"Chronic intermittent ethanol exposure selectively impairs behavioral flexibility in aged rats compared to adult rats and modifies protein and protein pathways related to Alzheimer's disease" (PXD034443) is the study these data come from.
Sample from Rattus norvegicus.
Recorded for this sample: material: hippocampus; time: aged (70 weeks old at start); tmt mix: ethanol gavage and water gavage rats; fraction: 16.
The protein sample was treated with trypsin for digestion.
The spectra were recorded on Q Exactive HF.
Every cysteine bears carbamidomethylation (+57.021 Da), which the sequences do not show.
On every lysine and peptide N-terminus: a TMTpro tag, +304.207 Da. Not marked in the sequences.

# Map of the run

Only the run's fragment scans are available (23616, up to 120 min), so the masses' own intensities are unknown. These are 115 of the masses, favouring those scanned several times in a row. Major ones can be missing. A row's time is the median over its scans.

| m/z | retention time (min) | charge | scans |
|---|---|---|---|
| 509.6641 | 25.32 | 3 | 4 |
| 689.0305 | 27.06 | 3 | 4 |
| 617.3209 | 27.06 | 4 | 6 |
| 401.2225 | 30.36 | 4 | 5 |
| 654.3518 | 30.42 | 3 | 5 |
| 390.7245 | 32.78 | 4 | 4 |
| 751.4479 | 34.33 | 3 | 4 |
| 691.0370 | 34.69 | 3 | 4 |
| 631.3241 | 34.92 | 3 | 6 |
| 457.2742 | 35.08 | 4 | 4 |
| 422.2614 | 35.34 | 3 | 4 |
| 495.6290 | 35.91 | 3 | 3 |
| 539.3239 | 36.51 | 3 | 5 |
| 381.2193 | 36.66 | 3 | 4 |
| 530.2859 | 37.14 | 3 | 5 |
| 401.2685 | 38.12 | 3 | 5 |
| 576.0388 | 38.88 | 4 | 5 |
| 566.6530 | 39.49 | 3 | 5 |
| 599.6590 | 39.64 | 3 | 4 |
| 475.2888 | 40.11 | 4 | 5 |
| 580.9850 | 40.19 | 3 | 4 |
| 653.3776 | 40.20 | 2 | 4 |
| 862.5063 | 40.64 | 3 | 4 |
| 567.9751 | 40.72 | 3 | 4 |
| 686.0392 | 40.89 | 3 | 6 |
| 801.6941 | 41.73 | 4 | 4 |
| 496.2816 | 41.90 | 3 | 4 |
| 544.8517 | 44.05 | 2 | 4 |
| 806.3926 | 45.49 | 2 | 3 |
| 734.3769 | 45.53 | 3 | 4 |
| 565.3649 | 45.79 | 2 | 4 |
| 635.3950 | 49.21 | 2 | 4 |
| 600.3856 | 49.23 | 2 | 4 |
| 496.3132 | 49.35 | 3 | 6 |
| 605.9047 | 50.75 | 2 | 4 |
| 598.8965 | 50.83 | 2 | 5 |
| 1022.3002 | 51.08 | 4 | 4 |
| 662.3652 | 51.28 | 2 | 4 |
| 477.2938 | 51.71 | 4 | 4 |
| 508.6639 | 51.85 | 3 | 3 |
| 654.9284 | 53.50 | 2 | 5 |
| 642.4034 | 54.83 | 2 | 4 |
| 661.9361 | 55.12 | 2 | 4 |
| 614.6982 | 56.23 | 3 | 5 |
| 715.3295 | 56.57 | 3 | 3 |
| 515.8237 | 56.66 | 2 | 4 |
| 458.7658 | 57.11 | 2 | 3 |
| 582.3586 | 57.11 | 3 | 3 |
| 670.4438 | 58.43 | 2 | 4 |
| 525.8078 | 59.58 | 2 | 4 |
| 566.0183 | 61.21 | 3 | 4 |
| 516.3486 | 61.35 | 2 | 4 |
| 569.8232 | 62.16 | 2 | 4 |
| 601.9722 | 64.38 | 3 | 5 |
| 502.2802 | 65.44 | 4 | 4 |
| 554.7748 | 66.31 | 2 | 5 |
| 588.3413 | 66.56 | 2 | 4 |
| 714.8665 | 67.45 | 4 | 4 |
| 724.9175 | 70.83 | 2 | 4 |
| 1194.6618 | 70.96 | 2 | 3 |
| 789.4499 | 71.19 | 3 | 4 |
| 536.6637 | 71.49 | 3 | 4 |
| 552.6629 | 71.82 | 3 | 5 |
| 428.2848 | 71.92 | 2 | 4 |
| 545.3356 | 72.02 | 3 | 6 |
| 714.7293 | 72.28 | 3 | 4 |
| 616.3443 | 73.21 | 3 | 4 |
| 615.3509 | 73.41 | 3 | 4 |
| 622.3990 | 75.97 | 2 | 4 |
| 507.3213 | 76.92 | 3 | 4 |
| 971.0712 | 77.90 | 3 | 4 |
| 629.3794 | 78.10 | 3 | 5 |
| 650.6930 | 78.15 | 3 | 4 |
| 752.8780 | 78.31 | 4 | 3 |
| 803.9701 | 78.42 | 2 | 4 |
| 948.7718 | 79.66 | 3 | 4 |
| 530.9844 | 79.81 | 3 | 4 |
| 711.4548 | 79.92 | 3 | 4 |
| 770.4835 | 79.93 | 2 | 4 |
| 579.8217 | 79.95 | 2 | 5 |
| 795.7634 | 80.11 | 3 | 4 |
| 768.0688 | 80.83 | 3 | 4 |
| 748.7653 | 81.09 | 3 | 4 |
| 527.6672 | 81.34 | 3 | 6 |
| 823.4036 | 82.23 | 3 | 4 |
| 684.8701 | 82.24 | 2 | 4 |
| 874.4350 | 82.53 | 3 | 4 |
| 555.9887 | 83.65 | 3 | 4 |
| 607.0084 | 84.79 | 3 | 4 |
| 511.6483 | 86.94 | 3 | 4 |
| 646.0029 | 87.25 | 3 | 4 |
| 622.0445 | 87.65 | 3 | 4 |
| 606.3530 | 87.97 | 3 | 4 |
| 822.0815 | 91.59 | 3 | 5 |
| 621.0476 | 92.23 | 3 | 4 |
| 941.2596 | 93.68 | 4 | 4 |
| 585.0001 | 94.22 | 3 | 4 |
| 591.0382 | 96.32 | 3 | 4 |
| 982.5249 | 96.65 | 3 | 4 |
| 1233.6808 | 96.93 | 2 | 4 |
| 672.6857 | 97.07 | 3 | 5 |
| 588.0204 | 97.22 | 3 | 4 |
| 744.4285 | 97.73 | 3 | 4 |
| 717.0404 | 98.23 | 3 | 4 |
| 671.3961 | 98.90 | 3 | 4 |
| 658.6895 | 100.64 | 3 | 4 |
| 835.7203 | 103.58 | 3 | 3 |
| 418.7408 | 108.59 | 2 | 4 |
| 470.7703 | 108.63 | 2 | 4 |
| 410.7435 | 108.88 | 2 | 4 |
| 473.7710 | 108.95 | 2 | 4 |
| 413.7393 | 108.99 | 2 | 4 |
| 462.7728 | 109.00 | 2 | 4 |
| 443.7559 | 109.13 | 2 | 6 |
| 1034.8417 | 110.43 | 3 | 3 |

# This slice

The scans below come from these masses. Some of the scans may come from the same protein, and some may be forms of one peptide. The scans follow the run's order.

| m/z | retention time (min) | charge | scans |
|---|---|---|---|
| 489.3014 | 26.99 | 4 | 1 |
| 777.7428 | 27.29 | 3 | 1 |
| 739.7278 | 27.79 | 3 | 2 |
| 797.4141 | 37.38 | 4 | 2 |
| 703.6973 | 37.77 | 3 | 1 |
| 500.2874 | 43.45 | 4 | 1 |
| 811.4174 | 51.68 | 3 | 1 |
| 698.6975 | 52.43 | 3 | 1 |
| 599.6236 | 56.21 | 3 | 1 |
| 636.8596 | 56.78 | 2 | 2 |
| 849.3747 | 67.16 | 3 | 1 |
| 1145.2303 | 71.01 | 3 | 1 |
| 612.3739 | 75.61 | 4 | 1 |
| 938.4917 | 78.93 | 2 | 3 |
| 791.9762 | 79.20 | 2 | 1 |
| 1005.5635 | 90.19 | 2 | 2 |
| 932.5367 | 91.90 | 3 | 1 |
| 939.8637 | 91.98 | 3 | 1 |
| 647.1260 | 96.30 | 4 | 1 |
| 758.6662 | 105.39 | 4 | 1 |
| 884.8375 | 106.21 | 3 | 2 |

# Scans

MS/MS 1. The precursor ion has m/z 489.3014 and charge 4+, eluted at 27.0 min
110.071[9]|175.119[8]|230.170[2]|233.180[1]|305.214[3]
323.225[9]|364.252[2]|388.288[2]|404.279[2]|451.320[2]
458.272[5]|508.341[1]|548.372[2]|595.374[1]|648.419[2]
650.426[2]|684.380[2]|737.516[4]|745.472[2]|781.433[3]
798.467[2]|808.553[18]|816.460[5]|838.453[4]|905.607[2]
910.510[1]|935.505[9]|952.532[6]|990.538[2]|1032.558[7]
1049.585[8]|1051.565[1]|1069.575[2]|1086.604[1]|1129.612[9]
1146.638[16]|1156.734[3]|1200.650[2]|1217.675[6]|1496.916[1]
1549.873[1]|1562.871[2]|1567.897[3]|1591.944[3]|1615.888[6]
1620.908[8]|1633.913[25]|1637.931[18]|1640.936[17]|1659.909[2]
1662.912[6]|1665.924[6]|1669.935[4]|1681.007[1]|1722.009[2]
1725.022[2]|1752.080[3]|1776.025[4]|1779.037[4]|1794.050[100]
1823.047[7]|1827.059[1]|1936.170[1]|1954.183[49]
Putative peptide: KAPPPGPSRPSVR (confidence 99%)
Source protein: RCG36779 (rCG_36779, A6JSG8)
Interpreted peaks:
175.119	y_1 +R
458.272	y_4 +PSV
952.532	y_9
1049.585	y_10 +P
1146.638	y_11 +P
1217.675	y_12 +A
737.516	b_1 +K
808.553	b_2 +A
905.607	b_3 +P
1156.734	b_6 +PPG
1496.916	b_9 +PSR
1681.007	b_11 +PS
684.380	y_6-NH3
781.433	y_7-NH3
838.453	y_8-NH3
935.505	y_9-NH3
1032.558	y_10-NH3
1129.612	y_11-NH3
1200.650	y_12-NH3
1954.183	prec
305.214	whole tag

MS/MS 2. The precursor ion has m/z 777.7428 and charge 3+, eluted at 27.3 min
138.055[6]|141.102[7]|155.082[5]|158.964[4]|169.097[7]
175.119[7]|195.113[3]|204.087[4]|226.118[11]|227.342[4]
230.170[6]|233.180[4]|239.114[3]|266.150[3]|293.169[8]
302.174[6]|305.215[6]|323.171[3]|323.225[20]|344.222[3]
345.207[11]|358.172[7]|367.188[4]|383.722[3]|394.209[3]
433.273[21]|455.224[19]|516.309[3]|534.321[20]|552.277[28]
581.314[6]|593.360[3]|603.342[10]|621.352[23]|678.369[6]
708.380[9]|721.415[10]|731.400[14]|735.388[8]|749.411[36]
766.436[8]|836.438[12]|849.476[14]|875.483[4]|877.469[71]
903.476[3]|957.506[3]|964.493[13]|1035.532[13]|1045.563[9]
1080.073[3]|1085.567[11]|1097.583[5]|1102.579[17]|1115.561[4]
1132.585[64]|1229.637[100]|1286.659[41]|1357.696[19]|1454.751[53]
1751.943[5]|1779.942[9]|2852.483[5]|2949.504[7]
Putative peptide: QTSQQPAGPPAQQRPPPQGG (confidence 99%)
Source protein: Synapsin-1 (Syn1, P09951)
Interpreted peaks:
358.172	y_4
455.224	y_5 +P
552.277	y_6 +P
708.380	y_7 +R
836.438	y_8 +Q
964.493	y_9 +Q
1035.532	y_10 +A
1132.585	y_11 +P
1229.637	y_12 +P
1286.659	y_13 +G
1357.696	y_14 +A
1454.751	y_15 +P
433.273	b_1 +Q
534.321	b_2 +T
621.352	b_3 +S
749.411	b_4 +Q
877.469	b_5 +Q
1045.563	b_7 +PA
1102.579	b_8 +G
1779.942	b_14
1115.561	y_11-NH3
516.309	b_2-H2O
603.342	b_3-H2O
731.400	b_4-H2O
593.360	a_3
721.415	a_4
849.476	a_5
1751.943	a_14
141.102	internal PA-CO
155.082	internal GP
169.097	internal PA
195.113	internal PP
226.118	internal QP
266.150	internal PPA
323.171	internal PPQ
394.209	internal PPAQ
581.314	internal PAQQR
678.369	internal PPAQQR
305.215	whole tag

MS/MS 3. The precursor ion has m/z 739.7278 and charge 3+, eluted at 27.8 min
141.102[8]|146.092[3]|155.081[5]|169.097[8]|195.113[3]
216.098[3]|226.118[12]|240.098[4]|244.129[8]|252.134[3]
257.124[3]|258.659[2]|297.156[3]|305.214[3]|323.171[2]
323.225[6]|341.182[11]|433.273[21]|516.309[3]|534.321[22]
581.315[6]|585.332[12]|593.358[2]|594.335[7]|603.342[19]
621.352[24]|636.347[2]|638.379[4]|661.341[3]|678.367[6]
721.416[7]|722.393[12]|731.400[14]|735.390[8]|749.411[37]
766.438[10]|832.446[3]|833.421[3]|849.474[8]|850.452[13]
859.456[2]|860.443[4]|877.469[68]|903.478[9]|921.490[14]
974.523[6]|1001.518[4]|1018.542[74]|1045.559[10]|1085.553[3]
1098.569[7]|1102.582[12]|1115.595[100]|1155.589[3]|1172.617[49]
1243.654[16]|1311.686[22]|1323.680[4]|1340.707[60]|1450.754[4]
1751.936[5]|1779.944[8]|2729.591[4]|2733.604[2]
Compared with scan 2, the neutral mass is about 114.05 Da lighter. The peaks in common include scan 2's b_1, b_2, b_3, b_4, b_5, b_7, b_8 and b_14. Moved by the same mass: that scan's y_4 to 244.129 (y_2 here), y_5 to 341.182 (y_3 here), y_7 to 594.335 (y_5 here), y_8 to 722.393 (y_6 here), y_9 to 850.452 (y_7 here).
Putative peptide: QTSQQPAGPPAQQRPPPQ (confidence 99%)
Source protein: Synapsin-1 (Syn1, P09951)
Interpreted peaks:
244.129	y_2 +PQ
341.182	y_3 +P
594.335	y_5 +RP
722.393	y_6 +Q
850.452	y_7 +Q
921.490	y_8 +A
1018.542	y_9 +P
1115.595	y_10 +P
1172.617	y_11 +G
1243.654	y_12 +A
1340.707	y_13 +P
433.273	b_1 +Q
534.321	b_2 +T
621.352	b_3 +S
749.411	b_4 +Q
877.469	b_5 +Q
974.523	b_6 +P
1045.559	b_7 +A
1102.582	b_8 +G
1779.944	b_14
226.118	y_2-H2O
323.171	y_3-H2O
833.421	y_7-NH3
1001.518	y_9-NH3
1098.569	y_10-NH3
1155.589	y_11-NH3
1323.680	y_13-NH3
516.309	b_2-H2O
603.342	b_3-H2O
731.400	b_4-H2O
859.456	b_5-H2O
860.443	b_5-NH3
1085.553	b_8-NH3
593.358	a_3
721.416	a_4
849.474	a_5
1751.936	a_14
141.102	internal PA-CO
155.081	internal GP
169.097	internal PA
195.113	internal PP
216.098	internal SQ
252.134	internal GPP
257.124	internal QQ
297.156	internal QPA
581.315	internal PAQQR
678.367	internal PPAQQR
305.214	whole tag

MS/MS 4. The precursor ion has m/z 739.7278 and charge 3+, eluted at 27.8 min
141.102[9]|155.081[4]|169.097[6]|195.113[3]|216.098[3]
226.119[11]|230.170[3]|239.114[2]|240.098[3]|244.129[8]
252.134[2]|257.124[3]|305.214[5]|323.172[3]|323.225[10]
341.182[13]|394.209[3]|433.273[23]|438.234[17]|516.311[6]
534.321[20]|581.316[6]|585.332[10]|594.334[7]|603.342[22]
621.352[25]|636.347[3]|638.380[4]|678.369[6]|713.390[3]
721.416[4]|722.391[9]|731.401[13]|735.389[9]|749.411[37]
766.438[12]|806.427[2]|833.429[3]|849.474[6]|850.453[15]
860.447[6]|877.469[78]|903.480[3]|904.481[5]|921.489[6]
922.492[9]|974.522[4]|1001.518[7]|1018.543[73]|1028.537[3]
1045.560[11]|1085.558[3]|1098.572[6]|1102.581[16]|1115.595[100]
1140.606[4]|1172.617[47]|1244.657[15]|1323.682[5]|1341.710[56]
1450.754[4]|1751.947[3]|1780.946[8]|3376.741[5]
Same precursor as scan 3 and at about the same time. Recurring here: that scan's y_3, y_5, y_6, y_7, y_8, y_9, y_10 and y_11.
Putative peptide: QTSQQPAGPPAQQRPPPQ (confidence 99%)
Source protein: Synapsin-1 (Syn1, P09951)
Interpreted peaks:
244.129	y_2 +PQ
341.182	y_3 +P
438.234	y_4 +P
594.334	y_5 +R
722.391	y_6 +Q
850.453	y_7 +Q
921.489	y_8 +A
1018.543	y_9 +P
1115.595	y_10 +P
1172.617	y_11 +G
433.273	b_1 +Q
534.321	b_2 +T
621.352	b_3 +S
749.411	b_4 +Q
877.469	b_5 +Q
974.522	b_6 +P
1045.560	b_7 +A
1102.581	b_8 +G
226.119	y_2-H2O
323.172	y_3-H2O
833.429	y_7-NH3
1001.518	y_9-NH3
1098.572	y_10-NH3
1323.682	y_13-NH3
516.311	b_2-H2O
603.342	b_3-H2O
731.401	b_4-H2O
860.447	b_5-NH3
1028.537	b_7-NH3
1085.558	b_8-NH3
721.416	a_4
849.474	a_5
141.102	internal PA-CO
155.081	internal GP
169.097	internal PA
195.113	internal PP
216.098	internal SQ
252.134	internal GPP
257.124	internal QQ
394.209	internal PPAQ
581.316	internal PAQQR
678.369	internal PPAQQR
305.214	whole tag

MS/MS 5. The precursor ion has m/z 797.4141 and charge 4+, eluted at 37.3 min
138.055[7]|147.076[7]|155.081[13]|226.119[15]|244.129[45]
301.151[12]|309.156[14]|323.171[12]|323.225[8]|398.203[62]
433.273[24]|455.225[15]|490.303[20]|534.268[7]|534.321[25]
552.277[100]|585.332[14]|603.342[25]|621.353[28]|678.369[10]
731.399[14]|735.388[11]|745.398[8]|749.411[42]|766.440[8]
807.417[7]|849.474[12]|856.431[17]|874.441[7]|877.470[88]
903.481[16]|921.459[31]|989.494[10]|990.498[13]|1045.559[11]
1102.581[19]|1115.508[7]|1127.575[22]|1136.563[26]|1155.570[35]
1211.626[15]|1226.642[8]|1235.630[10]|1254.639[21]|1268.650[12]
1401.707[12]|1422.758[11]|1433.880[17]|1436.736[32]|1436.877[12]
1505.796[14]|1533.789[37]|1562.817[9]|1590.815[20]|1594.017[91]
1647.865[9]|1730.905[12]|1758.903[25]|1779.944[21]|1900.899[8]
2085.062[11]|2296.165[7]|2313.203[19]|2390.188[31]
Compared with scan 2, the neutral mass is about 855.42 Da heavier. Shared peaks include that scan's b_1, b_2, b_3, b_4, b_5, b_7, b_8 and b_14. Shifted by that mass: that scan's y_12 to 2085.062 (y_21 here).
Putative peptide: QTSQQPAGPPAQQRPPPQGGPPQPGPGPQ (confidence 99%)
Source protein: Synapsin-1 (Syn1, P09951)
Interpreted peaks:
147.076	y_1 +Q
244.129	y_2 +P
301.151	y_3 +G
398.203	y_4 +P
455.225	y_5 +G
552.277	y_6 +P
874.441	y_9 +PPQ
2085.062	y_21
433.273	b_1 +Q
534.321	b_2 +T
621.353	b_3 +S
749.411	b_4 +Q
877.470	b_5 +Q
1045.559	b_7 +PA
1102.581	b_8 +G
1779.944	b_14
2313.203	b_20
226.119	y_2-H2O
603.342	b_3-H2O
731.399	b_4-H2O
2296.165	b_20-NH3
849.474	a_5
155.081	internal GP
309.156	internal GGPP
323.171	internal PPQ
534.268	internal PPPQGG
678.369	internal PPAQQR

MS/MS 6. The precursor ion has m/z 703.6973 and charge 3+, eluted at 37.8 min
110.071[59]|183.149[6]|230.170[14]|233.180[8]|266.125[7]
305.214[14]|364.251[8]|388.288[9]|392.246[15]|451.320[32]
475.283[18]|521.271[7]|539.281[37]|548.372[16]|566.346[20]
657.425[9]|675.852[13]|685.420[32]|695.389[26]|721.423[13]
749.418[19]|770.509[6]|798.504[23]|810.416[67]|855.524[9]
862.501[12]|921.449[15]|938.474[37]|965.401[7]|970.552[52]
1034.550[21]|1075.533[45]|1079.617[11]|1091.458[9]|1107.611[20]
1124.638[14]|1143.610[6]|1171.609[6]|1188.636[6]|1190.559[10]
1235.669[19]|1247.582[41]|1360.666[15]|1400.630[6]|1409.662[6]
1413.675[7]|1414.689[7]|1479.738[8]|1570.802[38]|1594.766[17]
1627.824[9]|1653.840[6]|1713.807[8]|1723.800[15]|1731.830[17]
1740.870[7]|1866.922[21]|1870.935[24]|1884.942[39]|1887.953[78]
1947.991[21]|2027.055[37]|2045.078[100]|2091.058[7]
Putative peptide: SM[Oxidation]PLIGDHQDEDK (confidence 99%)
Source protein: Synapsin-1 (Syn1, P09951)
Interpreted peaks:
451.320	y_1 +K
566.346	y_2 +D
695.389	y_3 +E
810.416	y_4 +D
938.474	y_5 +Q
1075.533	y_6 +H
1190.559	y_7 +D
1247.582	y_8 +G
1360.666	y_9 +I
1570.802	y_11 +PL
392.246	b_1 +S
539.281	b_2 +M[Oxidation]
749.418	b_4 +PL
862.501	b_5 +I
1034.550	b_7 +GD
1171.609	b_8 +H
1414.689	b_10 +QD
921.449	y_5-NH3
1653.840	y_12-CH4SO
475.283	b_2-CH4SO
521.271	b_2-H2O
685.420	b_4-CH4SO
798.504	b_5-CH4SO
855.524	b_6-CH4SO
970.552	b_7-CH4SO
1107.611	b_8-CH4SO
1235.669	b_9-CH4SO
1479.738	b_11-CH4SO
1594.766	b_12-CH4SO
364.251	a_1
721.423	a_4
1143.610	a_8
266.125	internal HQ
110.071	imm. H
305.214	whole tag

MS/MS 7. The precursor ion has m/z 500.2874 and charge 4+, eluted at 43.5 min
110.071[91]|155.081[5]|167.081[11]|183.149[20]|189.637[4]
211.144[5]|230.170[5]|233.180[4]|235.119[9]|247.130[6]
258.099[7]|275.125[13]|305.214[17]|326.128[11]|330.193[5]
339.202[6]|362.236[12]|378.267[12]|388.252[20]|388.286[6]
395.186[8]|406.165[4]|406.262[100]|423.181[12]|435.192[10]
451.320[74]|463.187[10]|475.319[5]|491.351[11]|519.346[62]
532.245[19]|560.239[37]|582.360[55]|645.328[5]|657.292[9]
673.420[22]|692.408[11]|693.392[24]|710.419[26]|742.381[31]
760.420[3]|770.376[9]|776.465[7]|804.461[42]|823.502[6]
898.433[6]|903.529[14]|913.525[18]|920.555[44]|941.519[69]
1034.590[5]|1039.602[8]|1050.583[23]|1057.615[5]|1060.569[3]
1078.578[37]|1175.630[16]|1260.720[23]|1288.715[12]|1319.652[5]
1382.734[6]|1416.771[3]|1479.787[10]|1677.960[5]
Putative peptide: TLPGMHHPIQMK (confidence 99%)
Source protein: CUGBP Elav-like family member 2 (Celf2, Q792H5)
Interpreted peaks:
451.320	y_1 +K
582.360	y_2 +M
710.419	y_3 +Q
823.502	y_4 +I
920.555	y_5 +P
1057.615	y_6 +H
1382.734	y_9 +GMH
1479.787	y_10 +P
406.262	b_1 +T
519.346	b_2 +L
673.420	b_4 +PG
804.461	b_5 +M
941.519	b_6 +H
1078.578	b_7 +H
1175.630	b_8 +P
1288.715	b_9 +I
1416.771	b_10 +Q
692.408	y_3-H2O
693.392	y_3-NH3
903.529	y_5-NH3
1060.569	b_7-H2O
378.267	a_1
491.351	a_2
776.465	a_5
913.525	a_6
1050.583	a_7
1260.720	a_9
155.081	internal PG
183.149	internal LP-CO
211.144	internal LP
235.119	internal HP
247.130	internal HH-CO
275.125	internal HH
326.128	internal GMH
339.202	internal PIQ
406.165	internal MHH
423.181	internal PGMH
463.187	internal GMHH
560.239	internal PGMHH
657.292	internal PGMHHP
110.071	imm. H
305.214	whole tag

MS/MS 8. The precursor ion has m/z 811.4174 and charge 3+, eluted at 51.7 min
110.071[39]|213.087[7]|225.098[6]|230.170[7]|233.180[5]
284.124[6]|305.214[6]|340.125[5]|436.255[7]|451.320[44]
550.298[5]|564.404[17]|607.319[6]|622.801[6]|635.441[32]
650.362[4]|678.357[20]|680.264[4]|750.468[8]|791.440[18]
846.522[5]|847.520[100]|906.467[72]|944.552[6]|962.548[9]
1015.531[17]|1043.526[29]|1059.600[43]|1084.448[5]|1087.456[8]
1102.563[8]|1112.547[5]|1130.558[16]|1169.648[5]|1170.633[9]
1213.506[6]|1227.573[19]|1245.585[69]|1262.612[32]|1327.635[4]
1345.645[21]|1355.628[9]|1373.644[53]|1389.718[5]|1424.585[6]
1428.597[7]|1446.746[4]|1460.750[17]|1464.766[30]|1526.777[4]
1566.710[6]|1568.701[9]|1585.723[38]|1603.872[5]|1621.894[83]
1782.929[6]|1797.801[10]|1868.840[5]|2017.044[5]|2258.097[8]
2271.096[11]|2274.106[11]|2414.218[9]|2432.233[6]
Putative peptide: MNGALDHSDQPDPDAIK (confidence 99%)
Source protein: CUGBP Elav-like family member 2 (Celf2, Q792H5)
Interpreted peaks:
451.320	y_1 +K
564.404	y_2 +I
635.441	y_3 +A
750.468	y_4 +D
847.520	y_5 +P
962.548	y_6 +D
1059.600	y_7 +P
1389.718	y_10 +SDQ
1526.777	y_11 +H
436.255	b_1 +M
550.298	b_2 +N
607.319	b_3 +G
678.357	b_4 +A
791.440	b_5 +L
906.467	b_6 +D
1043.526	b_7 +H
1130.558	b_8 +S
1245.585	b_9 +D
1373.644	b_10 +Q
1585.723	b_12 +PD
1797.801	b_14 +PD
1868.840	b_15 +A
1169.648	y_8-H2O
1170.633	y_8-NH3
1112.547	b_8-H2O
1227.573	b_9-H2O
1355.628	b_10-H2O
1568.701	b_12-NH3
650.362	a_4
1015.531	a_7
1102.563	a_8
1345.645	a_10
2432.233	prec
213.087	internal PD
225.098	internal HS
284.124	internal PDA
340.125	internal DHS
110.071	imm. H
305.214	whole tag

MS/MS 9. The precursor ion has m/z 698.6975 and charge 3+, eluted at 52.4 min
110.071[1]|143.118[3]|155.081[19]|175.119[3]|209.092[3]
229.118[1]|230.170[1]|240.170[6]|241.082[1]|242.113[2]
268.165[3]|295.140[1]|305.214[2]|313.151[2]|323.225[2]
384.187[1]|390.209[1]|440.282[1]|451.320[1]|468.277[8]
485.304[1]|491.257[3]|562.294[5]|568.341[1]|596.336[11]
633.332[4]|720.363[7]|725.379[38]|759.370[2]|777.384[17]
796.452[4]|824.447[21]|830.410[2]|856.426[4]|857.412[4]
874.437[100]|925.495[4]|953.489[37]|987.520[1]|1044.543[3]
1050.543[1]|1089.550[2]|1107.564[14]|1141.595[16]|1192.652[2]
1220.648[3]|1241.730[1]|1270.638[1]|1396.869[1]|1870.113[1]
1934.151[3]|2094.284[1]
Putative peptide: YQEVEPGIPGSAATSQR (confidence 99%)
Source protein: RCG36779 (rCG_36779, A6JSG8)
Interpreted peaks:
175.119	y_1 +R
390.209	y_3 +SQ
491.257	y_4 +T
562.294	y_5 +A
633.332	y_6 +A
720.363	y_7 +S
777.384	y_8 +G
874.437	y_9 +P
987.520	y_10 +I
1044.543	y_11 +G
1141.595	y_12 +P
1270.638	y_13 +E
468.277	b_1 +Y
596.336	b_2 +Q
725.379	b_3 +E
824.447	b_4 +V
953.489	b_5 +E
1050.543	b_6 +P
1107.564	b_7 +G
1220.648	b_8 +I
759.370	y_8-H2O
856.426	y_9-H2O
857.412	y_9-NH3
1089.550	b_7-H2O
440.282	a_1
568.341	a_2
796.452	a_4
925.495	a_5
1192.652	a_8
155.081	internal PG
229.118	internal EV
242.113	internal PGS
268.165	internal PGI
313.151	internal PGSA
384.187	internal PGSAA
305.214	whole tag

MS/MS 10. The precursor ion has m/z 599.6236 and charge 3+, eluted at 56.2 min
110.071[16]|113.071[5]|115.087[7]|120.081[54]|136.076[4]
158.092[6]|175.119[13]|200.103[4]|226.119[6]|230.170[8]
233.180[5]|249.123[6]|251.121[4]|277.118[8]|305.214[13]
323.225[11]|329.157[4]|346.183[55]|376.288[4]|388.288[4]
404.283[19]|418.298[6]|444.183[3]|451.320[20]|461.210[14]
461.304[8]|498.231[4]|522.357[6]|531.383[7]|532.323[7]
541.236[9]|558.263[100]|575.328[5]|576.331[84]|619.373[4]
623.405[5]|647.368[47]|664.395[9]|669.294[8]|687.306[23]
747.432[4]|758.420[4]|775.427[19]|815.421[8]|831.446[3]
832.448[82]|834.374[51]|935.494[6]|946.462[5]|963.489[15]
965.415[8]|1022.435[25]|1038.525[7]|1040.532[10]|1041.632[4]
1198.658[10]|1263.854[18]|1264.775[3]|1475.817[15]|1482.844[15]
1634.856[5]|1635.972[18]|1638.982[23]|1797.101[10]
Putative peptide: VGDAQGMFEPDGGGR (confidence 99%)
Source protein: Sodium/calcium exchanger 2 (Slc8a2, P48768)
Interpreted peaks:
175.119	y_1 +R
346.183	y_4 +GGG
461.210	y_5 +D
558.263	y_6 +P
687.306	y_7 +E
834.374	y_8 +F
965.415	y_9 +M
1022.435	y_10 +G
404.283	b_1 +V
461.304	b_2 +G
576.331	b_3 +D
647.368	b_4 +A
775.427	b_5 +Q
832.448	b_6 +G
963.489	b_7 +M
158.092	y_1-NH3
329.157	y_4-NH3
444.183	y_5-NH3
541.236	y_6-NH3
669.294	y_7-H2O
815.421	b_6-NH3
946.462	b_7-NH3
376.288	a_1
619.373	a_4
747.432	a_5
935.494	a_7
200.103	internal AQ
249.123	internal FE-CO
277.118	internal FE
120.081	imm. F
305.214	whole tag

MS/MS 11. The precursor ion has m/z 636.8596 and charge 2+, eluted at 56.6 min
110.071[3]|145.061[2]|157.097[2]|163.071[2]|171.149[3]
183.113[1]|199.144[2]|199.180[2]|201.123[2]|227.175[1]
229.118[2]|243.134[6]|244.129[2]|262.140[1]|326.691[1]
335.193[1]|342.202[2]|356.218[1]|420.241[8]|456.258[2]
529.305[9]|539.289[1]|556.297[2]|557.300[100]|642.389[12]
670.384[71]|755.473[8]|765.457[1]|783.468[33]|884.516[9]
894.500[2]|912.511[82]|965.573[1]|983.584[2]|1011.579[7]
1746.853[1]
Putative peptide: DHIIEVVGS (confidence 99%)
Source protein: Synapsin-1 (Syn1, P09951)
Interpreted peaks:
163.071	y_2 +GS
262.140	y_3 +V
420.241	b_1 +D
557.300	b_2 +H
670.384	b_3 +I
783.468	b_4 +I
912.511	b_5 +E
1011.579	b_6 +V
145.061	y_2-H2O
244.129	y_3-H2O
539.289	b_2-H2O
765.457	b_4-H2O
894.500	b_5-H2O
529.305	a_2
642.389	a_3
755.473	a_4
884.516	a_5
983.584	a_6
157.097	internal VG
171.149	internal VV-CO
199.144	internal VV
199.180	internal II-CO
201.123	internal EV-CO
227.175	internal II
229.118	internal EV
243.134	internal IE
342.202	internal IEV
356.218	internal IIE
110.071	imm. H

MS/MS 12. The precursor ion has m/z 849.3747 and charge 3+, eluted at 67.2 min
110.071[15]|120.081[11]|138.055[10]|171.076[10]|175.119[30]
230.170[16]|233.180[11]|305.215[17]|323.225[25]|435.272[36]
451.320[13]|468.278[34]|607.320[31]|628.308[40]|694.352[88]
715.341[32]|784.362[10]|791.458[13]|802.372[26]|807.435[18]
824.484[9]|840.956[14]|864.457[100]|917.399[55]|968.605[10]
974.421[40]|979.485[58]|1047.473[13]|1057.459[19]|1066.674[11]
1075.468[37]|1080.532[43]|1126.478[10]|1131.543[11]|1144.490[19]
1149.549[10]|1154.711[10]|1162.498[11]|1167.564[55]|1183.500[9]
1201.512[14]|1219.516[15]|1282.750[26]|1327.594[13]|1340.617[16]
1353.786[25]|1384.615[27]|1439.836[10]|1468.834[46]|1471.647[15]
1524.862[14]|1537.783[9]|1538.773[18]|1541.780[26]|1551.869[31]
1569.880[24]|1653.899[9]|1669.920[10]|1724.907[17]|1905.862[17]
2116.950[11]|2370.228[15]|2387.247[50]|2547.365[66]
Putative peptide: YCSSDGTSGCSTDGLSGDFLR (confidence 99%)
Source protein: Semaphorin-5A (Sema5a, D3ZTD8)
Interpreted peaks:
175.119	y_1 +R
435.272	y_3 +FL
607.320	y_5 +GD
694.352	y_6 +S
807.435	y_7 +L
864.457	y_8 +G
979.485	y_9 +D
1080.532	y_10 +T
1167.564	y_11 +S
1327.594	y_12 +C
1384.615	y_13 +G
1471.647	y_14 +S
468.278	b_1 +Y
628.308	b_2 +C
715.341	b_3 +S
802.372	b_4 +S
917.399	b_5 +D
974.421	b_6 +G
1075.468	b_7 +T
1162.498	b_8 +S
1219.516	b_9 +G
1149.549	y_11-H2O
784.362	b_4-H2O
1057.459	b_7-H2O
1144.490	b_8-H2O
1201.512	b_9-H2O
1047.473	a_7
120.081	imm. F
305.215	whole tag

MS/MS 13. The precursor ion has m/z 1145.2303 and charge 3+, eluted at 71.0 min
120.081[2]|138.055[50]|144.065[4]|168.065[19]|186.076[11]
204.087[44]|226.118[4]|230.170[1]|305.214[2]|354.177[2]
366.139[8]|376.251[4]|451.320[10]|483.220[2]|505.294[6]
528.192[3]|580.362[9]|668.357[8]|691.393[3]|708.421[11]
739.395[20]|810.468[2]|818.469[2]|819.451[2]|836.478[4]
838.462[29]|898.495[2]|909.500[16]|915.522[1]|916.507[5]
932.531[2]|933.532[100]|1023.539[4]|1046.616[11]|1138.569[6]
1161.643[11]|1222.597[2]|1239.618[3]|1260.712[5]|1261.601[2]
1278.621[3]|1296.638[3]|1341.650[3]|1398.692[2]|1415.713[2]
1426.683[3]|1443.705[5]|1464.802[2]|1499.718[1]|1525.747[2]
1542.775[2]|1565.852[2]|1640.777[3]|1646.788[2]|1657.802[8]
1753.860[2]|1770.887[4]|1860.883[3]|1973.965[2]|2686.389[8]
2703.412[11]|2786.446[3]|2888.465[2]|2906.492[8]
Putative peptide: AEYAVAN[Glycan:HexNAc2Hex2]DTGFVDIPQQEK (confidence 90%)
Source protein: Procathepsin L (Ctsl, P07154)
Interpreted peaks:
451.320	y_1 +K
580.362	y_2 +E
708.421	y_3 +Q
836.478	y_4 +Q
933.532	y_5 +P
1046.616	y_6 +I
1161.643	y_7 +D
1260.712	y_8 +V
1464.802	y_10 +GF
1565.852	y_11 +T
376.251	b_1 +A
505.294	b_2 +E
668.357	b_3 +Y
739.395	b_4 +A
838.462	b_5 +V
909.500	b_6 +A
1023.539	b_7 +N
1138.569	b_8 +D
1239.618	b_9 +T
1296.638	b_10 +G
1443.705	b_11 +F
1542.775	b_12 +V
1657.802	b_13 +D
1770.887	b_14 +I
691.393	y_3-NH3
818.469	y_4-H2O
819.451	y_4-NH3
915.522	y_5-H2O
916.507	y_5-NH3
1222.597	b_9-NH3
1278.621	b_10-H2O
1426.683	b_11-NH3
1525.747	b_12-NH3
1640.777	b_13-NH3
1753.860	b_14-NH3
810.468	a_5
1415.713	a_11
138.055	oxonium HexNAc fragment
144.065	oxonium HexNAc fragment
168.065	oxonium HexNAc-2H2O
186.076	oxonium HexNAc-H2O
204.087	oxonium HexNAc
366.139	oxonium HexHexNAc
528.192	oxonium Hex2HexNAc
2703.412	Y0
2906.492	Y1
226.118	internal PQ
354.177	internal PQQ
483.220	internal PQQE
120.081	imm. F
305.214	whole tag

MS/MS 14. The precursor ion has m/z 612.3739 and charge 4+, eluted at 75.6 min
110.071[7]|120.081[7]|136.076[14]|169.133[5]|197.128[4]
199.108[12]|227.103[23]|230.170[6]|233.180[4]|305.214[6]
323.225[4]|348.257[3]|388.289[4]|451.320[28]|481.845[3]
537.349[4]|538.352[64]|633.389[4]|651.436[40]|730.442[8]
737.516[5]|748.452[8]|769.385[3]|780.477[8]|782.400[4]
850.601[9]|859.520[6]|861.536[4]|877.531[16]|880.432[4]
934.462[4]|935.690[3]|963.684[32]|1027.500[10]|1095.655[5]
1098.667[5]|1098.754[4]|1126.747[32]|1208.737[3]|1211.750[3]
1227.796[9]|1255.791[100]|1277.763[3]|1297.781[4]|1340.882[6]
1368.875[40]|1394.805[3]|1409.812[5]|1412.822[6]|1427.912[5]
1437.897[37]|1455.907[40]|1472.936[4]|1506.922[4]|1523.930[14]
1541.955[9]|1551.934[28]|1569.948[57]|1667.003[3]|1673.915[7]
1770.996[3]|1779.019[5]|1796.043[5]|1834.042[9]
Putative peptide: KLLYELSNPEISK (confidence 99%)
Source protein: DmX-like protein 1 (Dmxl1, A0A8I5ZU67)
Interpreted peaks:
451.320	y_1 +K
538.352	y_2 +S
651.436	y_3 +I
780.477	y_4 +E
877.531	y_5 +P
737.516	b_1 +K
850.601	b_2 +L
963.684	b_3 +L
1126.747	b_4 +Y
1255.791	b_5 +E
1368.875	b_6 +L
1455.907	b_7 +S
1569.948	b_8 +N
1667.003	b_9 +P
1796.043	b_10 +E
859.520	y_5-H2O
1437.897	b_7-H2O
1551.934	b_8-H2O
1779.019	b_10-NH3
935.690	a_3
1098.754	a_4
1227.796	a_5
1340.882	a_6
1427.912	a_7
1541.955	a_8
199.108	internal PE-CO
227.103	internal PE
136.076	imm. Y
305.214	whole tag

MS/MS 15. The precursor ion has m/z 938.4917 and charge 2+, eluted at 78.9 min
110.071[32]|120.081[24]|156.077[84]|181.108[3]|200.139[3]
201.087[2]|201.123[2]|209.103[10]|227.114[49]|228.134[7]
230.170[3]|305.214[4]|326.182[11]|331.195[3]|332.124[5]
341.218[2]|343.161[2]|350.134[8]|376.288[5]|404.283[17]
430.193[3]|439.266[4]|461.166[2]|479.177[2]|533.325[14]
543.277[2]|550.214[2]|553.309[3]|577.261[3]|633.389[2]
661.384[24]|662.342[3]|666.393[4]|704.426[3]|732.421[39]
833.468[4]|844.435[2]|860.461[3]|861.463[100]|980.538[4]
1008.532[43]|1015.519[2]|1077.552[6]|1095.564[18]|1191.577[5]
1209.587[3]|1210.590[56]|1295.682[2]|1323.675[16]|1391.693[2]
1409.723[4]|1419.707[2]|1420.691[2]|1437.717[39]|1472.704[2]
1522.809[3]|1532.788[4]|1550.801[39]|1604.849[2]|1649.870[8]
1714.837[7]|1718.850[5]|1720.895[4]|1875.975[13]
Putative peptide: VEQAEFSDLNLVAH (confidence 99%)
Source protein: Synapsin-1 (Syn1, P09951)
Interpreted peaks:
156.077	y_1 +H
227.114	y_2 +A
326.182	y_3 +V
439.266	y_4 +L
553.309	y_5 +N
666.393	y_6 +L
1015.519	y_9 +FSD
1472.704	y_13
404.283	b_1 +V
533.325	b_2 +E
661.384	b_3 +Q
732.421	b_4 +A
861.463	b_5 +E
1008.532	b_6 +F
1095.564	b_7 +S
1210.590	b_8 +D
1323.675	b_9 +L
1437.717	b_10 +N
1550.801	b_11 +L
1649.870	b_12 +V
1720.895	b_13 +A
209.103	y_2-H2O
844.435	b_5-NH3
1077.552	b_7-H2O
1419.707	b_10-H2O
1420.691	b_10-NH3
1532.788	b_11-H2O
376.288	a_1
633.389	a_3
704.426	a_4
833.468	a_5
980.538	a_6
1295.682	a_9
1409.723	a_10
1522.809	a_11
1875.975	prec
200.139	internal LN-CO
201.087	internal AE
228.134	internal LN
332.124	internal FSD-H2O
341.218	internal LNL
343.161	internal DLN
350.134	internal FSD
430.193	internal SDLN
479.177	internal EFSD
110.071	imm. H
120.081	imm. F
305.214	whole tag

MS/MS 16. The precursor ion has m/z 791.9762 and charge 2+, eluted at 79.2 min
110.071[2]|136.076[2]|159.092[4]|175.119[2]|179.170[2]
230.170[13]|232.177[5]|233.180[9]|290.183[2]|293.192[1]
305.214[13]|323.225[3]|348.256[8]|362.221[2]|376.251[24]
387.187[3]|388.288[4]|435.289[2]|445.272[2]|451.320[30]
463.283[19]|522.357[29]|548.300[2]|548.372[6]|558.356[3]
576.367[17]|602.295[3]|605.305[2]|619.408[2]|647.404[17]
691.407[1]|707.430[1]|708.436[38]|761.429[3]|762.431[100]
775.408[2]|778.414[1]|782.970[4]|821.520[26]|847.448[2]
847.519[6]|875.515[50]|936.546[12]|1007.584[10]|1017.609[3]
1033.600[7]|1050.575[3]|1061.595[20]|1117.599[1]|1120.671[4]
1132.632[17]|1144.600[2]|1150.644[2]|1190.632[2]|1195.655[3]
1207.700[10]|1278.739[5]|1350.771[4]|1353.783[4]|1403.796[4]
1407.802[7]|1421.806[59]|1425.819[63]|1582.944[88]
Putative peptide: ASLADIWAK (confidence 99%)
Source protein: 7-dehydrocholesterol reductase (Dhcr7, Q9Z2Z8)
Interpreted peaks:
451.320	y_1 +K
522.357	y_2 +A
708.436	y_3 +W
821.520	y_4 +I
936.546	y_5 +D
1007.584	y_6 +A
1120.671	y_7 +L
1207.700	y_8 +S
376.251	b_1 +A
463.283	b_2 +S
576.367	b_3 +L
647.404	b_4 +A
762.431	b_5 +D
875.515	b_6 +I
1061.595	b_7 +W
1132.632	b_8 +A
691.407	y_3-NH3
445.272	b_2-H2O
558.356	b_3-H2O
348.256	a_1
435.289	a_2
548.372	a_3
619.408	a_4
847.519	a_6
1033.600	a_7
782.970	prec-H2O++
1582.944	prec
387.187	internal SLAD
159.092	imm. W
305.214	whole tag

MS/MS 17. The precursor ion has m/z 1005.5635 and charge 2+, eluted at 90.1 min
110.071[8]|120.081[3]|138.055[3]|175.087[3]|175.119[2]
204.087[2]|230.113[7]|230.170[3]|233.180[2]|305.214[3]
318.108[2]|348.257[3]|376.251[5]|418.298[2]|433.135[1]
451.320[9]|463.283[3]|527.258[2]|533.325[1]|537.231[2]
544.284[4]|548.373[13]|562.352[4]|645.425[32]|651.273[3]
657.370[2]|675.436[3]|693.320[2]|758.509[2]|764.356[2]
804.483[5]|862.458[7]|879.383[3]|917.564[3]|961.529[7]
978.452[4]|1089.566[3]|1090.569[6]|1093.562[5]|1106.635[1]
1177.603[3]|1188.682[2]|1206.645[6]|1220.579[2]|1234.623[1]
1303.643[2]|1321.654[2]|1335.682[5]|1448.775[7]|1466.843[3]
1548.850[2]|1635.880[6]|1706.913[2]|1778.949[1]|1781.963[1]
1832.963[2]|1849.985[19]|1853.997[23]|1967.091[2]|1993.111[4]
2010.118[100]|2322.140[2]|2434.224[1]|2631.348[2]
Putative peptide: ASVLELSTTFLPQGSR (confidence 99%)
Source protein: Glycerol-3-phosphate acyltransferase 1, mitochondrial (Gpam, P97564)
Interpreted peaks:
175.119	y_1 +R
544.284	y_5
657.370	y_6 +L
1093.562	y_10
1206.645	y_11 +L
1335.682	y_12 +E
1448.775	y_13 +L
376.251	b_1 +A
463.283	b_2 +S
562.352	b_3 +V
675.436	b_4 +L
804.483	b_5 +E
917.564	b_6 +L
1466.843	b_11
527.258	y_5-NH3
1188.682	b_9-H2O
348.257	a_1
2010.118	prec
120.081	imm. F
305.214	whole tag

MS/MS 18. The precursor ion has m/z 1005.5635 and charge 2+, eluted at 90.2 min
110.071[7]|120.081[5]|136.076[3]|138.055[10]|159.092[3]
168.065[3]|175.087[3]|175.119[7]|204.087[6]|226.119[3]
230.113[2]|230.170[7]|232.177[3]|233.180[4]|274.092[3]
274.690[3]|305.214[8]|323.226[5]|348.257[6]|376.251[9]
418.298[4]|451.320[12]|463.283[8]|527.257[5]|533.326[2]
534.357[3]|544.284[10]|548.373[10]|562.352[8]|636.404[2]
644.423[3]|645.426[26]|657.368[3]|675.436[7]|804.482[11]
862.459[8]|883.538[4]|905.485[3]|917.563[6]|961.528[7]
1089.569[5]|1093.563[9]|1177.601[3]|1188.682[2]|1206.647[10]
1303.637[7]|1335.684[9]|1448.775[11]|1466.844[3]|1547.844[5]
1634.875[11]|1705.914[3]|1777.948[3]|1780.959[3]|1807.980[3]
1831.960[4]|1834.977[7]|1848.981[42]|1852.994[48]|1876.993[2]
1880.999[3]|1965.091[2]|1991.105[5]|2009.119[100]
Same precursor as scan 17 and at about the same time. The peaks in common include that scan's b_11, y_1, y_5, y_6, y_10, y_11, y_12 and y_13.
Putative peptide: ASVLELSTTFLPQGSR (confidence 99%)
Source protein: Glycerol-3-phosphate acyltransferase 1, mitochondrial (Gpam, P97564)
Interpreted peaks:
175.119	y_1 +R
544.284	y_5
657.368	y_6 +L
905.485	y_8 +TF
1093.563	y_10 +ST
1206.647	y_11 +L
1335.684	y_12 +E
1448.775	y_13 +L
1547.844	y_14 +V
1634.875	y_15 +S
376.251	b_1 +A
463.283	b_2 +S
562.352	b_3 +V
675.436	b_4 +L
804.482	b_5 +E
917.563	b_6 +L
1466.844	b_11
527.257	y_5-NH3
1188.682	b_9-H2O
348.257	a_1
534.357	a_3
120.081	imm. F
305.214	whole tag

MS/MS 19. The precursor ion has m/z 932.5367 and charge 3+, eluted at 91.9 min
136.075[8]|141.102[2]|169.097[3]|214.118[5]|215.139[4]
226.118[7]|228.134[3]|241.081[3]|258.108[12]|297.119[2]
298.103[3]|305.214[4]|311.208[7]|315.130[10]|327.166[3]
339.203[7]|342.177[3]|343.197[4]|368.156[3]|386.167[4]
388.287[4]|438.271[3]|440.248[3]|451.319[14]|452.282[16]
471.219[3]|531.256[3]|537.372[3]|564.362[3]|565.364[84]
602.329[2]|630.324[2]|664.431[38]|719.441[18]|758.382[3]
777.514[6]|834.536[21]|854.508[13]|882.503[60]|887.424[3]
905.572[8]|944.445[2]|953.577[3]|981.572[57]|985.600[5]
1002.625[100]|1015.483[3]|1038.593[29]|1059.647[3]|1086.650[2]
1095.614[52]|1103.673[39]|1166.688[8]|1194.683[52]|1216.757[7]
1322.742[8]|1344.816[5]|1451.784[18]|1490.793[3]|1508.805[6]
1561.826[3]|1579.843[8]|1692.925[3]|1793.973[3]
Putative peptide: FLPGYVGGVQEGAITPAGIVNK (confidence 99%)
Source protein: 7-dehydrocholesterol reductase (Dhcr7, Q9Z2Z8)
Interpreted peaks:
451.319	y_1 +K
664.431	y_3 +VN
777.514	y_4 +I
834.536	y_5 +G
905.572	y_6 +A
1002.625	y_7 +P
1103.673	y_8 +T
1216.757	y_9 +I
1344.816	y_11 +GA
452.282	b_1 +F
565.364	b_2 +L
719.441	b_4 +PG
882.503	b_5 +Y
981.572	b_6 +V
1038.593	b_7 +G
1095.614	b_8 +G
1194.683	b_9 +V
1322.742	b_10 +Q
1451.784	b_11 +E
1508.805	b_12 +G
1579.843	b_13 +A
1692.925	b_14 +I
1793.973	b_15 +T
985.600	y_7-NH3
1086.650	y_8-NH3
1490.793	b_12-H2O
1561.826	b_13-H2O
537.372	a_2
854.508	a_5
953.577	a_6
1166.688	a_9
141.102	internal PA-CO
169.097	internal PA
214.118	internal VN
215.139	internal IT
226.118	internal PAG
228.134	internal VQ
258.108	internal QE
297.119	internal QEG-H2O
315.130	internal QEG
327.166	internal TPAG
339.203	internal PAGI
342.177	internal GGVQ
343.197	internal GAIT
386.167	internal QEGA
438.271	internal PAGIV
531.256	internal PGYVGG
136.075	imm. Y
305.214	whole tag

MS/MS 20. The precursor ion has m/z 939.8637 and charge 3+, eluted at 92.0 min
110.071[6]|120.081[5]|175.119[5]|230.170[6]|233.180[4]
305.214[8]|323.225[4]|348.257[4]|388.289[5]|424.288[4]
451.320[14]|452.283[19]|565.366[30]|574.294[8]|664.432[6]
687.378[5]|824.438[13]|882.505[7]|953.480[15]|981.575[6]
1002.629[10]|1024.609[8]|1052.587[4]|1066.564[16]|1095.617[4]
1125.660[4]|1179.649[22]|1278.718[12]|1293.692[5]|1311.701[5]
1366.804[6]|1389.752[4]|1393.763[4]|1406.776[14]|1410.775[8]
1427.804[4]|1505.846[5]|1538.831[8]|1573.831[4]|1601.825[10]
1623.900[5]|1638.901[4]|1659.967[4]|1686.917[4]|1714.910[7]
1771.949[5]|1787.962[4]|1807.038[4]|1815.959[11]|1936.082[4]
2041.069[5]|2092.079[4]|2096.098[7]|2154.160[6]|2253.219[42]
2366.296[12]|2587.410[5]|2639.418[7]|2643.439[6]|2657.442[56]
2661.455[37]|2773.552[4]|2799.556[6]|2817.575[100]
Against scan 19, this peptide measures about 21.98 Da heavier. Shared peaks include that scan's b_1, b_2, b_5, b_6, b_8, y_1, y_3 and y_7. Moved by the same mass: that scan's b_13 to 1601.825, b_14 to 1714.910, b_15 to 1815.959.
Putative peptide: FLPGYVGGVQEGAITPAGIVNK and a sodium ion in place of a proton (+21.982 Da), position not fixed by the fragments (confidence 90%)
Source protein: 7-dehydrocholesterol reductase (Dhcr7, Q9Z2Z8)
Interpreted peaks:
451.320	y_1 +K
664.432	y_3 +VN
1002.629	y_7
1623.900	y_13
1936.082	y_17
2366.296	y_21
452.283	b_1 +F
565.366	b_2 +L
882.505	b_5 +PGY
981.575	b_6 +V
1095.617	b_8 +GG
1601.825	b_13
1714.910	b_14 +I
1815.959	b_15 +T
2041.069	b_18 +PAG
2154.160	b_19 +I
2253.219	b_20 +V
424.288	a_1
1573.831	a_13
1686.917	a_14
1787.962	a_15
2817.575	prec
120.081	imm. F
305.214	whole tag

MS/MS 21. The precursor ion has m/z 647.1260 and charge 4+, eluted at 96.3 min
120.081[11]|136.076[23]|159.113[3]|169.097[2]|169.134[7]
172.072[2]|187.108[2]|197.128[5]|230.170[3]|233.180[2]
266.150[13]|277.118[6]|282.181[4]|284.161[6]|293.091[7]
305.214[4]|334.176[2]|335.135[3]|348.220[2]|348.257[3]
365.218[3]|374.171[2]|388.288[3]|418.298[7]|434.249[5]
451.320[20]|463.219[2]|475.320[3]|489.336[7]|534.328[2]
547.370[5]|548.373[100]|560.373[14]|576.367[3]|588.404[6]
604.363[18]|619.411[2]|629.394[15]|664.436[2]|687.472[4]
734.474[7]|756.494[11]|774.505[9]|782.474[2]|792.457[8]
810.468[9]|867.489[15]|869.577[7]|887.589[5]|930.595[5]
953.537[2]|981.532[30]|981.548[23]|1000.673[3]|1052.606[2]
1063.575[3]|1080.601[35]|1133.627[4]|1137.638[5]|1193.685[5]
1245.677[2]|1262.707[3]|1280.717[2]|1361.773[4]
Putative peptide: IAASYGNVISVFEPVSVPK (confidence 99%)
Source protein: DmX-like protein 1 (Dmxl1, A0A8I5ZU67)
Interpreted peaks:
451.320	y_1 +K
548.373	y_2 +P
734.474	y_4 +SV
930.595	y_6 +PV
418.298	b_1 +I
489.336	b_2 +A
560.373	b_3 +A
810.468	b_5 +SY
867.489	b_6 +G
981.532	b_7 +N
1080.601	b_8 +V
1193.685	b_9 +I
1280.717	b_10 +S
629.394	b_4-H2O
792.457	b_5-H2O
1063.575	b_8-NH3
1262.707	b_10-H2O
1361.773	b_11-H2O
782.474	a_5
953.537	a_7
1052.606	a_8
159.113	internal SV-CO
169.097	internal SV-H2O
169.134	internal PV-CO
172.072	internal GN
187.108	internal SV
197.128	internal PV
266.150	internal PVS-H2O
277.118	internal FE
284.161	internal PVS
334.176	internal SVF
335.135	internal YGN
374.171	internal FEP
463.219	internal SVFE
120.081	imm. F
136.076	imm. Y
305.214	whole tag

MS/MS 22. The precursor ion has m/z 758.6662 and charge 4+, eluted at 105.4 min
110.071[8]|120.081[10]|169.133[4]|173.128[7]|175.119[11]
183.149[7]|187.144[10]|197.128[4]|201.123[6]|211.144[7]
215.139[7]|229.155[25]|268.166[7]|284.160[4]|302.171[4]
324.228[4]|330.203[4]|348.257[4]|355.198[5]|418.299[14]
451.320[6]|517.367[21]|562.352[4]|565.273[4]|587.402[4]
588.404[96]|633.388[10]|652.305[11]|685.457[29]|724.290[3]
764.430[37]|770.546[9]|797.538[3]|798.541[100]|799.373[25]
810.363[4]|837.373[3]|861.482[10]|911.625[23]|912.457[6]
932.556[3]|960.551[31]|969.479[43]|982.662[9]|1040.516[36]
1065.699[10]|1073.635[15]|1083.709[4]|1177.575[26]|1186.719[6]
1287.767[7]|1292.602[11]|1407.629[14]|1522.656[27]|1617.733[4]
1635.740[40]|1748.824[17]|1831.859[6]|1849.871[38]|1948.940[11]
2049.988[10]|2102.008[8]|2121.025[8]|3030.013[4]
Putative peptide: LVAPLLATVTILDDDHAGIFSFQDR (confidence 99%)
Source protein: Sodium/calcium exchanger 2 (Slc8a2, P48768)
Interpreted peaks:
175.119	y_1 +R
565.273	y_4 +FQD
652.305	y_5 +S
799.373	y_6 +F
912.457	y_7 +I
969.479	y_8 +G
1040.516	y_9 +A
1177.575	y_10 +H
1292.602	y_11 +D
1407.629	y_12 +D
1522.656	y_13 +D
1635.740	y_14 +L
1748.824	y_15 +I
1849.871	y_16 +T
1948.940	y_17 +V
2049.988	y_18 +T
2121.025	y_19 +A
418.299	b_1 +L
517.367	b_2 +V
588.404	b_3 +A
685.457	b_4 +P
798.541	b_5 +L
911.625	b_6 +L
982.662	b_7 +A
1083.709	b_8 +T
1617.733	y_14-H2O
1831.859	y_16-H2O
1065.699	b_8-H2O
770.546	a_5
173.128	internal TV-CO
183.149	internal PL-CO
187.144	internal TI-CO
197.128	internal TI-H2O
201.123	internal TV
211.144	internal PL
215.139	internal TI
268.166	internal VAP
284.160	internal TVT-H2O
302.171	internal TVT
324.228	internal PLL
110.071	imm. H
120.081	imm. F

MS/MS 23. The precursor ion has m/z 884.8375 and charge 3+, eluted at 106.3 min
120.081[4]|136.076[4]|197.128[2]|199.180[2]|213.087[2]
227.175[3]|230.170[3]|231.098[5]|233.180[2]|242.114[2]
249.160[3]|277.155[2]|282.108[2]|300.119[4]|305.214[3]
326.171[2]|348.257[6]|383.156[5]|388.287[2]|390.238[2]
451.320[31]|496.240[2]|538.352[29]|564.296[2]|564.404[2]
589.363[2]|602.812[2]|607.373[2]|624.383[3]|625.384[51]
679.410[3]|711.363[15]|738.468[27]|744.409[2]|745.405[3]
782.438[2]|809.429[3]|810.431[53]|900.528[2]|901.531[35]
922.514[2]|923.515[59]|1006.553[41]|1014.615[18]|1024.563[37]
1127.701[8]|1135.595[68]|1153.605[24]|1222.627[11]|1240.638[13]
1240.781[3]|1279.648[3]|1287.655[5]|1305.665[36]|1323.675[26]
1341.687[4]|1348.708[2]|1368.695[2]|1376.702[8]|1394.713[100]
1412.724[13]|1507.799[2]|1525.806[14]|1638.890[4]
Putative peptide: DGSFVLTESTAILIYLSSK (confidence 99%)
Source protein: Glutathione S-transferase theta-2 (Gstt2, P30713)
Interpreted peaks:
451.320	y_1 +K
538.352	y_2 +S
625.384	y_3 +S
738.468	y_4 +L
901.531	y_5 +Y
1014.615	y_6 +I
1127.701	y_7 +L
1240.781	y_8 +I
564.296	b_3 +DGS
711.363	b_4 +F
810.431	b_5 +V
923.515	b_6 +L
1024.563	b_7 +T
1153.605	b_8 +E
1240.638	b_9 +S
1341.687	b_10 +T
1412.724	b_11 +A
1525.806	b_12 +I
1638.890	b_13 +L
607.373	y_3-H2O
1006.553	b_7-H2O
1135.595	b_8-H2O
1222.627	b_9-H2O
1323.675	b_10-H2O
1394.713	b_11-H2O
1507.799	b_12-H2O
782.438	a_5
199.180	internal IL-CO
213.087	internal TE-H2O
227.175	internal IL
231.098	internal TE
249.160	internal IY-CO
277.155	internal IY
390.238	internal LIY
120.081	imm. F
136.076	imm. Y
305.214	whole tag

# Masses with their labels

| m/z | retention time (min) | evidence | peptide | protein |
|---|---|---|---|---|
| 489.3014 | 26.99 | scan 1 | KAPPPGPSRPSVR | RCG36779 (A6JSG8) |
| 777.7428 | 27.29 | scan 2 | QTSQQPAGPPAQQRPPPQGG | Syn1 |
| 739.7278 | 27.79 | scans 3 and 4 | QTSQQPAGPPAQQRPPPQ | Syn1 |
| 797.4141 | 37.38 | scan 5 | QTSQQPAGPPAQQRPPPQGGPPQPGPGPQ | Syn1 |
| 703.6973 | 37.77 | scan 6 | SM[Oxidation]PLIGDHQDEDK | Syn1 |
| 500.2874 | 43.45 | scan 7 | TLPGMHHPIQMK | Celf2 |
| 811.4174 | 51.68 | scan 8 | MNGALDHSDQPDPDAIK | Celf2 |
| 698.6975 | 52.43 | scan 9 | YQEVEPGIPGSAATSQR | RCG36779 (A6JSG8) |
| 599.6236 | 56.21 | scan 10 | VGDAQGMFEPDGGGR | Slc8a2 |
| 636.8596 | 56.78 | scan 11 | DHIIEVVGS | Syn1 |
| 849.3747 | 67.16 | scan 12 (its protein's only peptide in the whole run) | YCSSDGTSGCSTDGLSGDFLR | Sema5a (rests on one peptide) |
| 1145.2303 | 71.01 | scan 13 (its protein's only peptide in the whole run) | AEYAVAN[Glycan:HexNAc2Hex2]DTGFVDIPQQEK | Ctsl (rests on one peptide) |
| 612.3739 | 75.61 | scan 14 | KLLYELSNPEISK | Dmxl1 |
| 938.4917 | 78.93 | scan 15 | VEQAEFSDLNLVAH | Syn1 |
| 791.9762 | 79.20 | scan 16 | ASLADIWAK | Dhcr7 |
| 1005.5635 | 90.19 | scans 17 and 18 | ASVLELSTTFLPQGSR | Gpam |
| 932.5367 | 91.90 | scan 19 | FLPGYVGGVQEGAITPAGIVNK | Dhcr7 |
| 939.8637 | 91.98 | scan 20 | FLPGYVGGVQEGAITPAGIVNK with a sodium ion in place of a proton (+21.982 Da); the site is not settled | Dhcr7 |
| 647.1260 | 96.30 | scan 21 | IAASYGNVISVFEPVSVPK | Dmxl1 |
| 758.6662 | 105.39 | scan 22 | LVAPLLATVTILDDDHAGIFSFQDR | Slc8a2 |
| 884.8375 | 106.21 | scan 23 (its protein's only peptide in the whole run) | DGSFVLTESTAILIYLSSK | Gstt2 (rests on one peptide) |

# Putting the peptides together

- Scans 1 and 9: 2 peptides of RCG36779 (rCG_36779, A6JSG8). These scans cover residues 593-609 and 933-945 of its 962 residues.
- Scans 2, 3, 4, 5, 6, 11 and 15: 6 peptides of Synapsin-1 (Syn1, P09951). These scans cover residues 143-156, 382-403 and 445-473 of its 704 residues.
- Scans 7 and 8: 2 peptides of CUGBP Elav-like family member 2 (Celf2, Q792H5). These scans cover residues 25-41 and 108-119 of its 508 residues.
- Scans 10 and 22: 2 peptides of Sodium/calcium exchanger 2 (Slc8a2, P48768). These scans cover residues 487-501 and 506-530 of its 921 residues.
- Scans 14 and 21: 2 peptides of DmX-like protein 1 (Dmxl1, A0A8I5ZU67). These scans cover residues 72-90 and 781-793 of its 3064 residues.
- Scans 16, 19 and 20: 2 peptides of 7-dehydrocholesterol reductase (Dhcr7, Q9Z2Z8). These scans cover residues 76-84 and 117-138 of its 471 residues.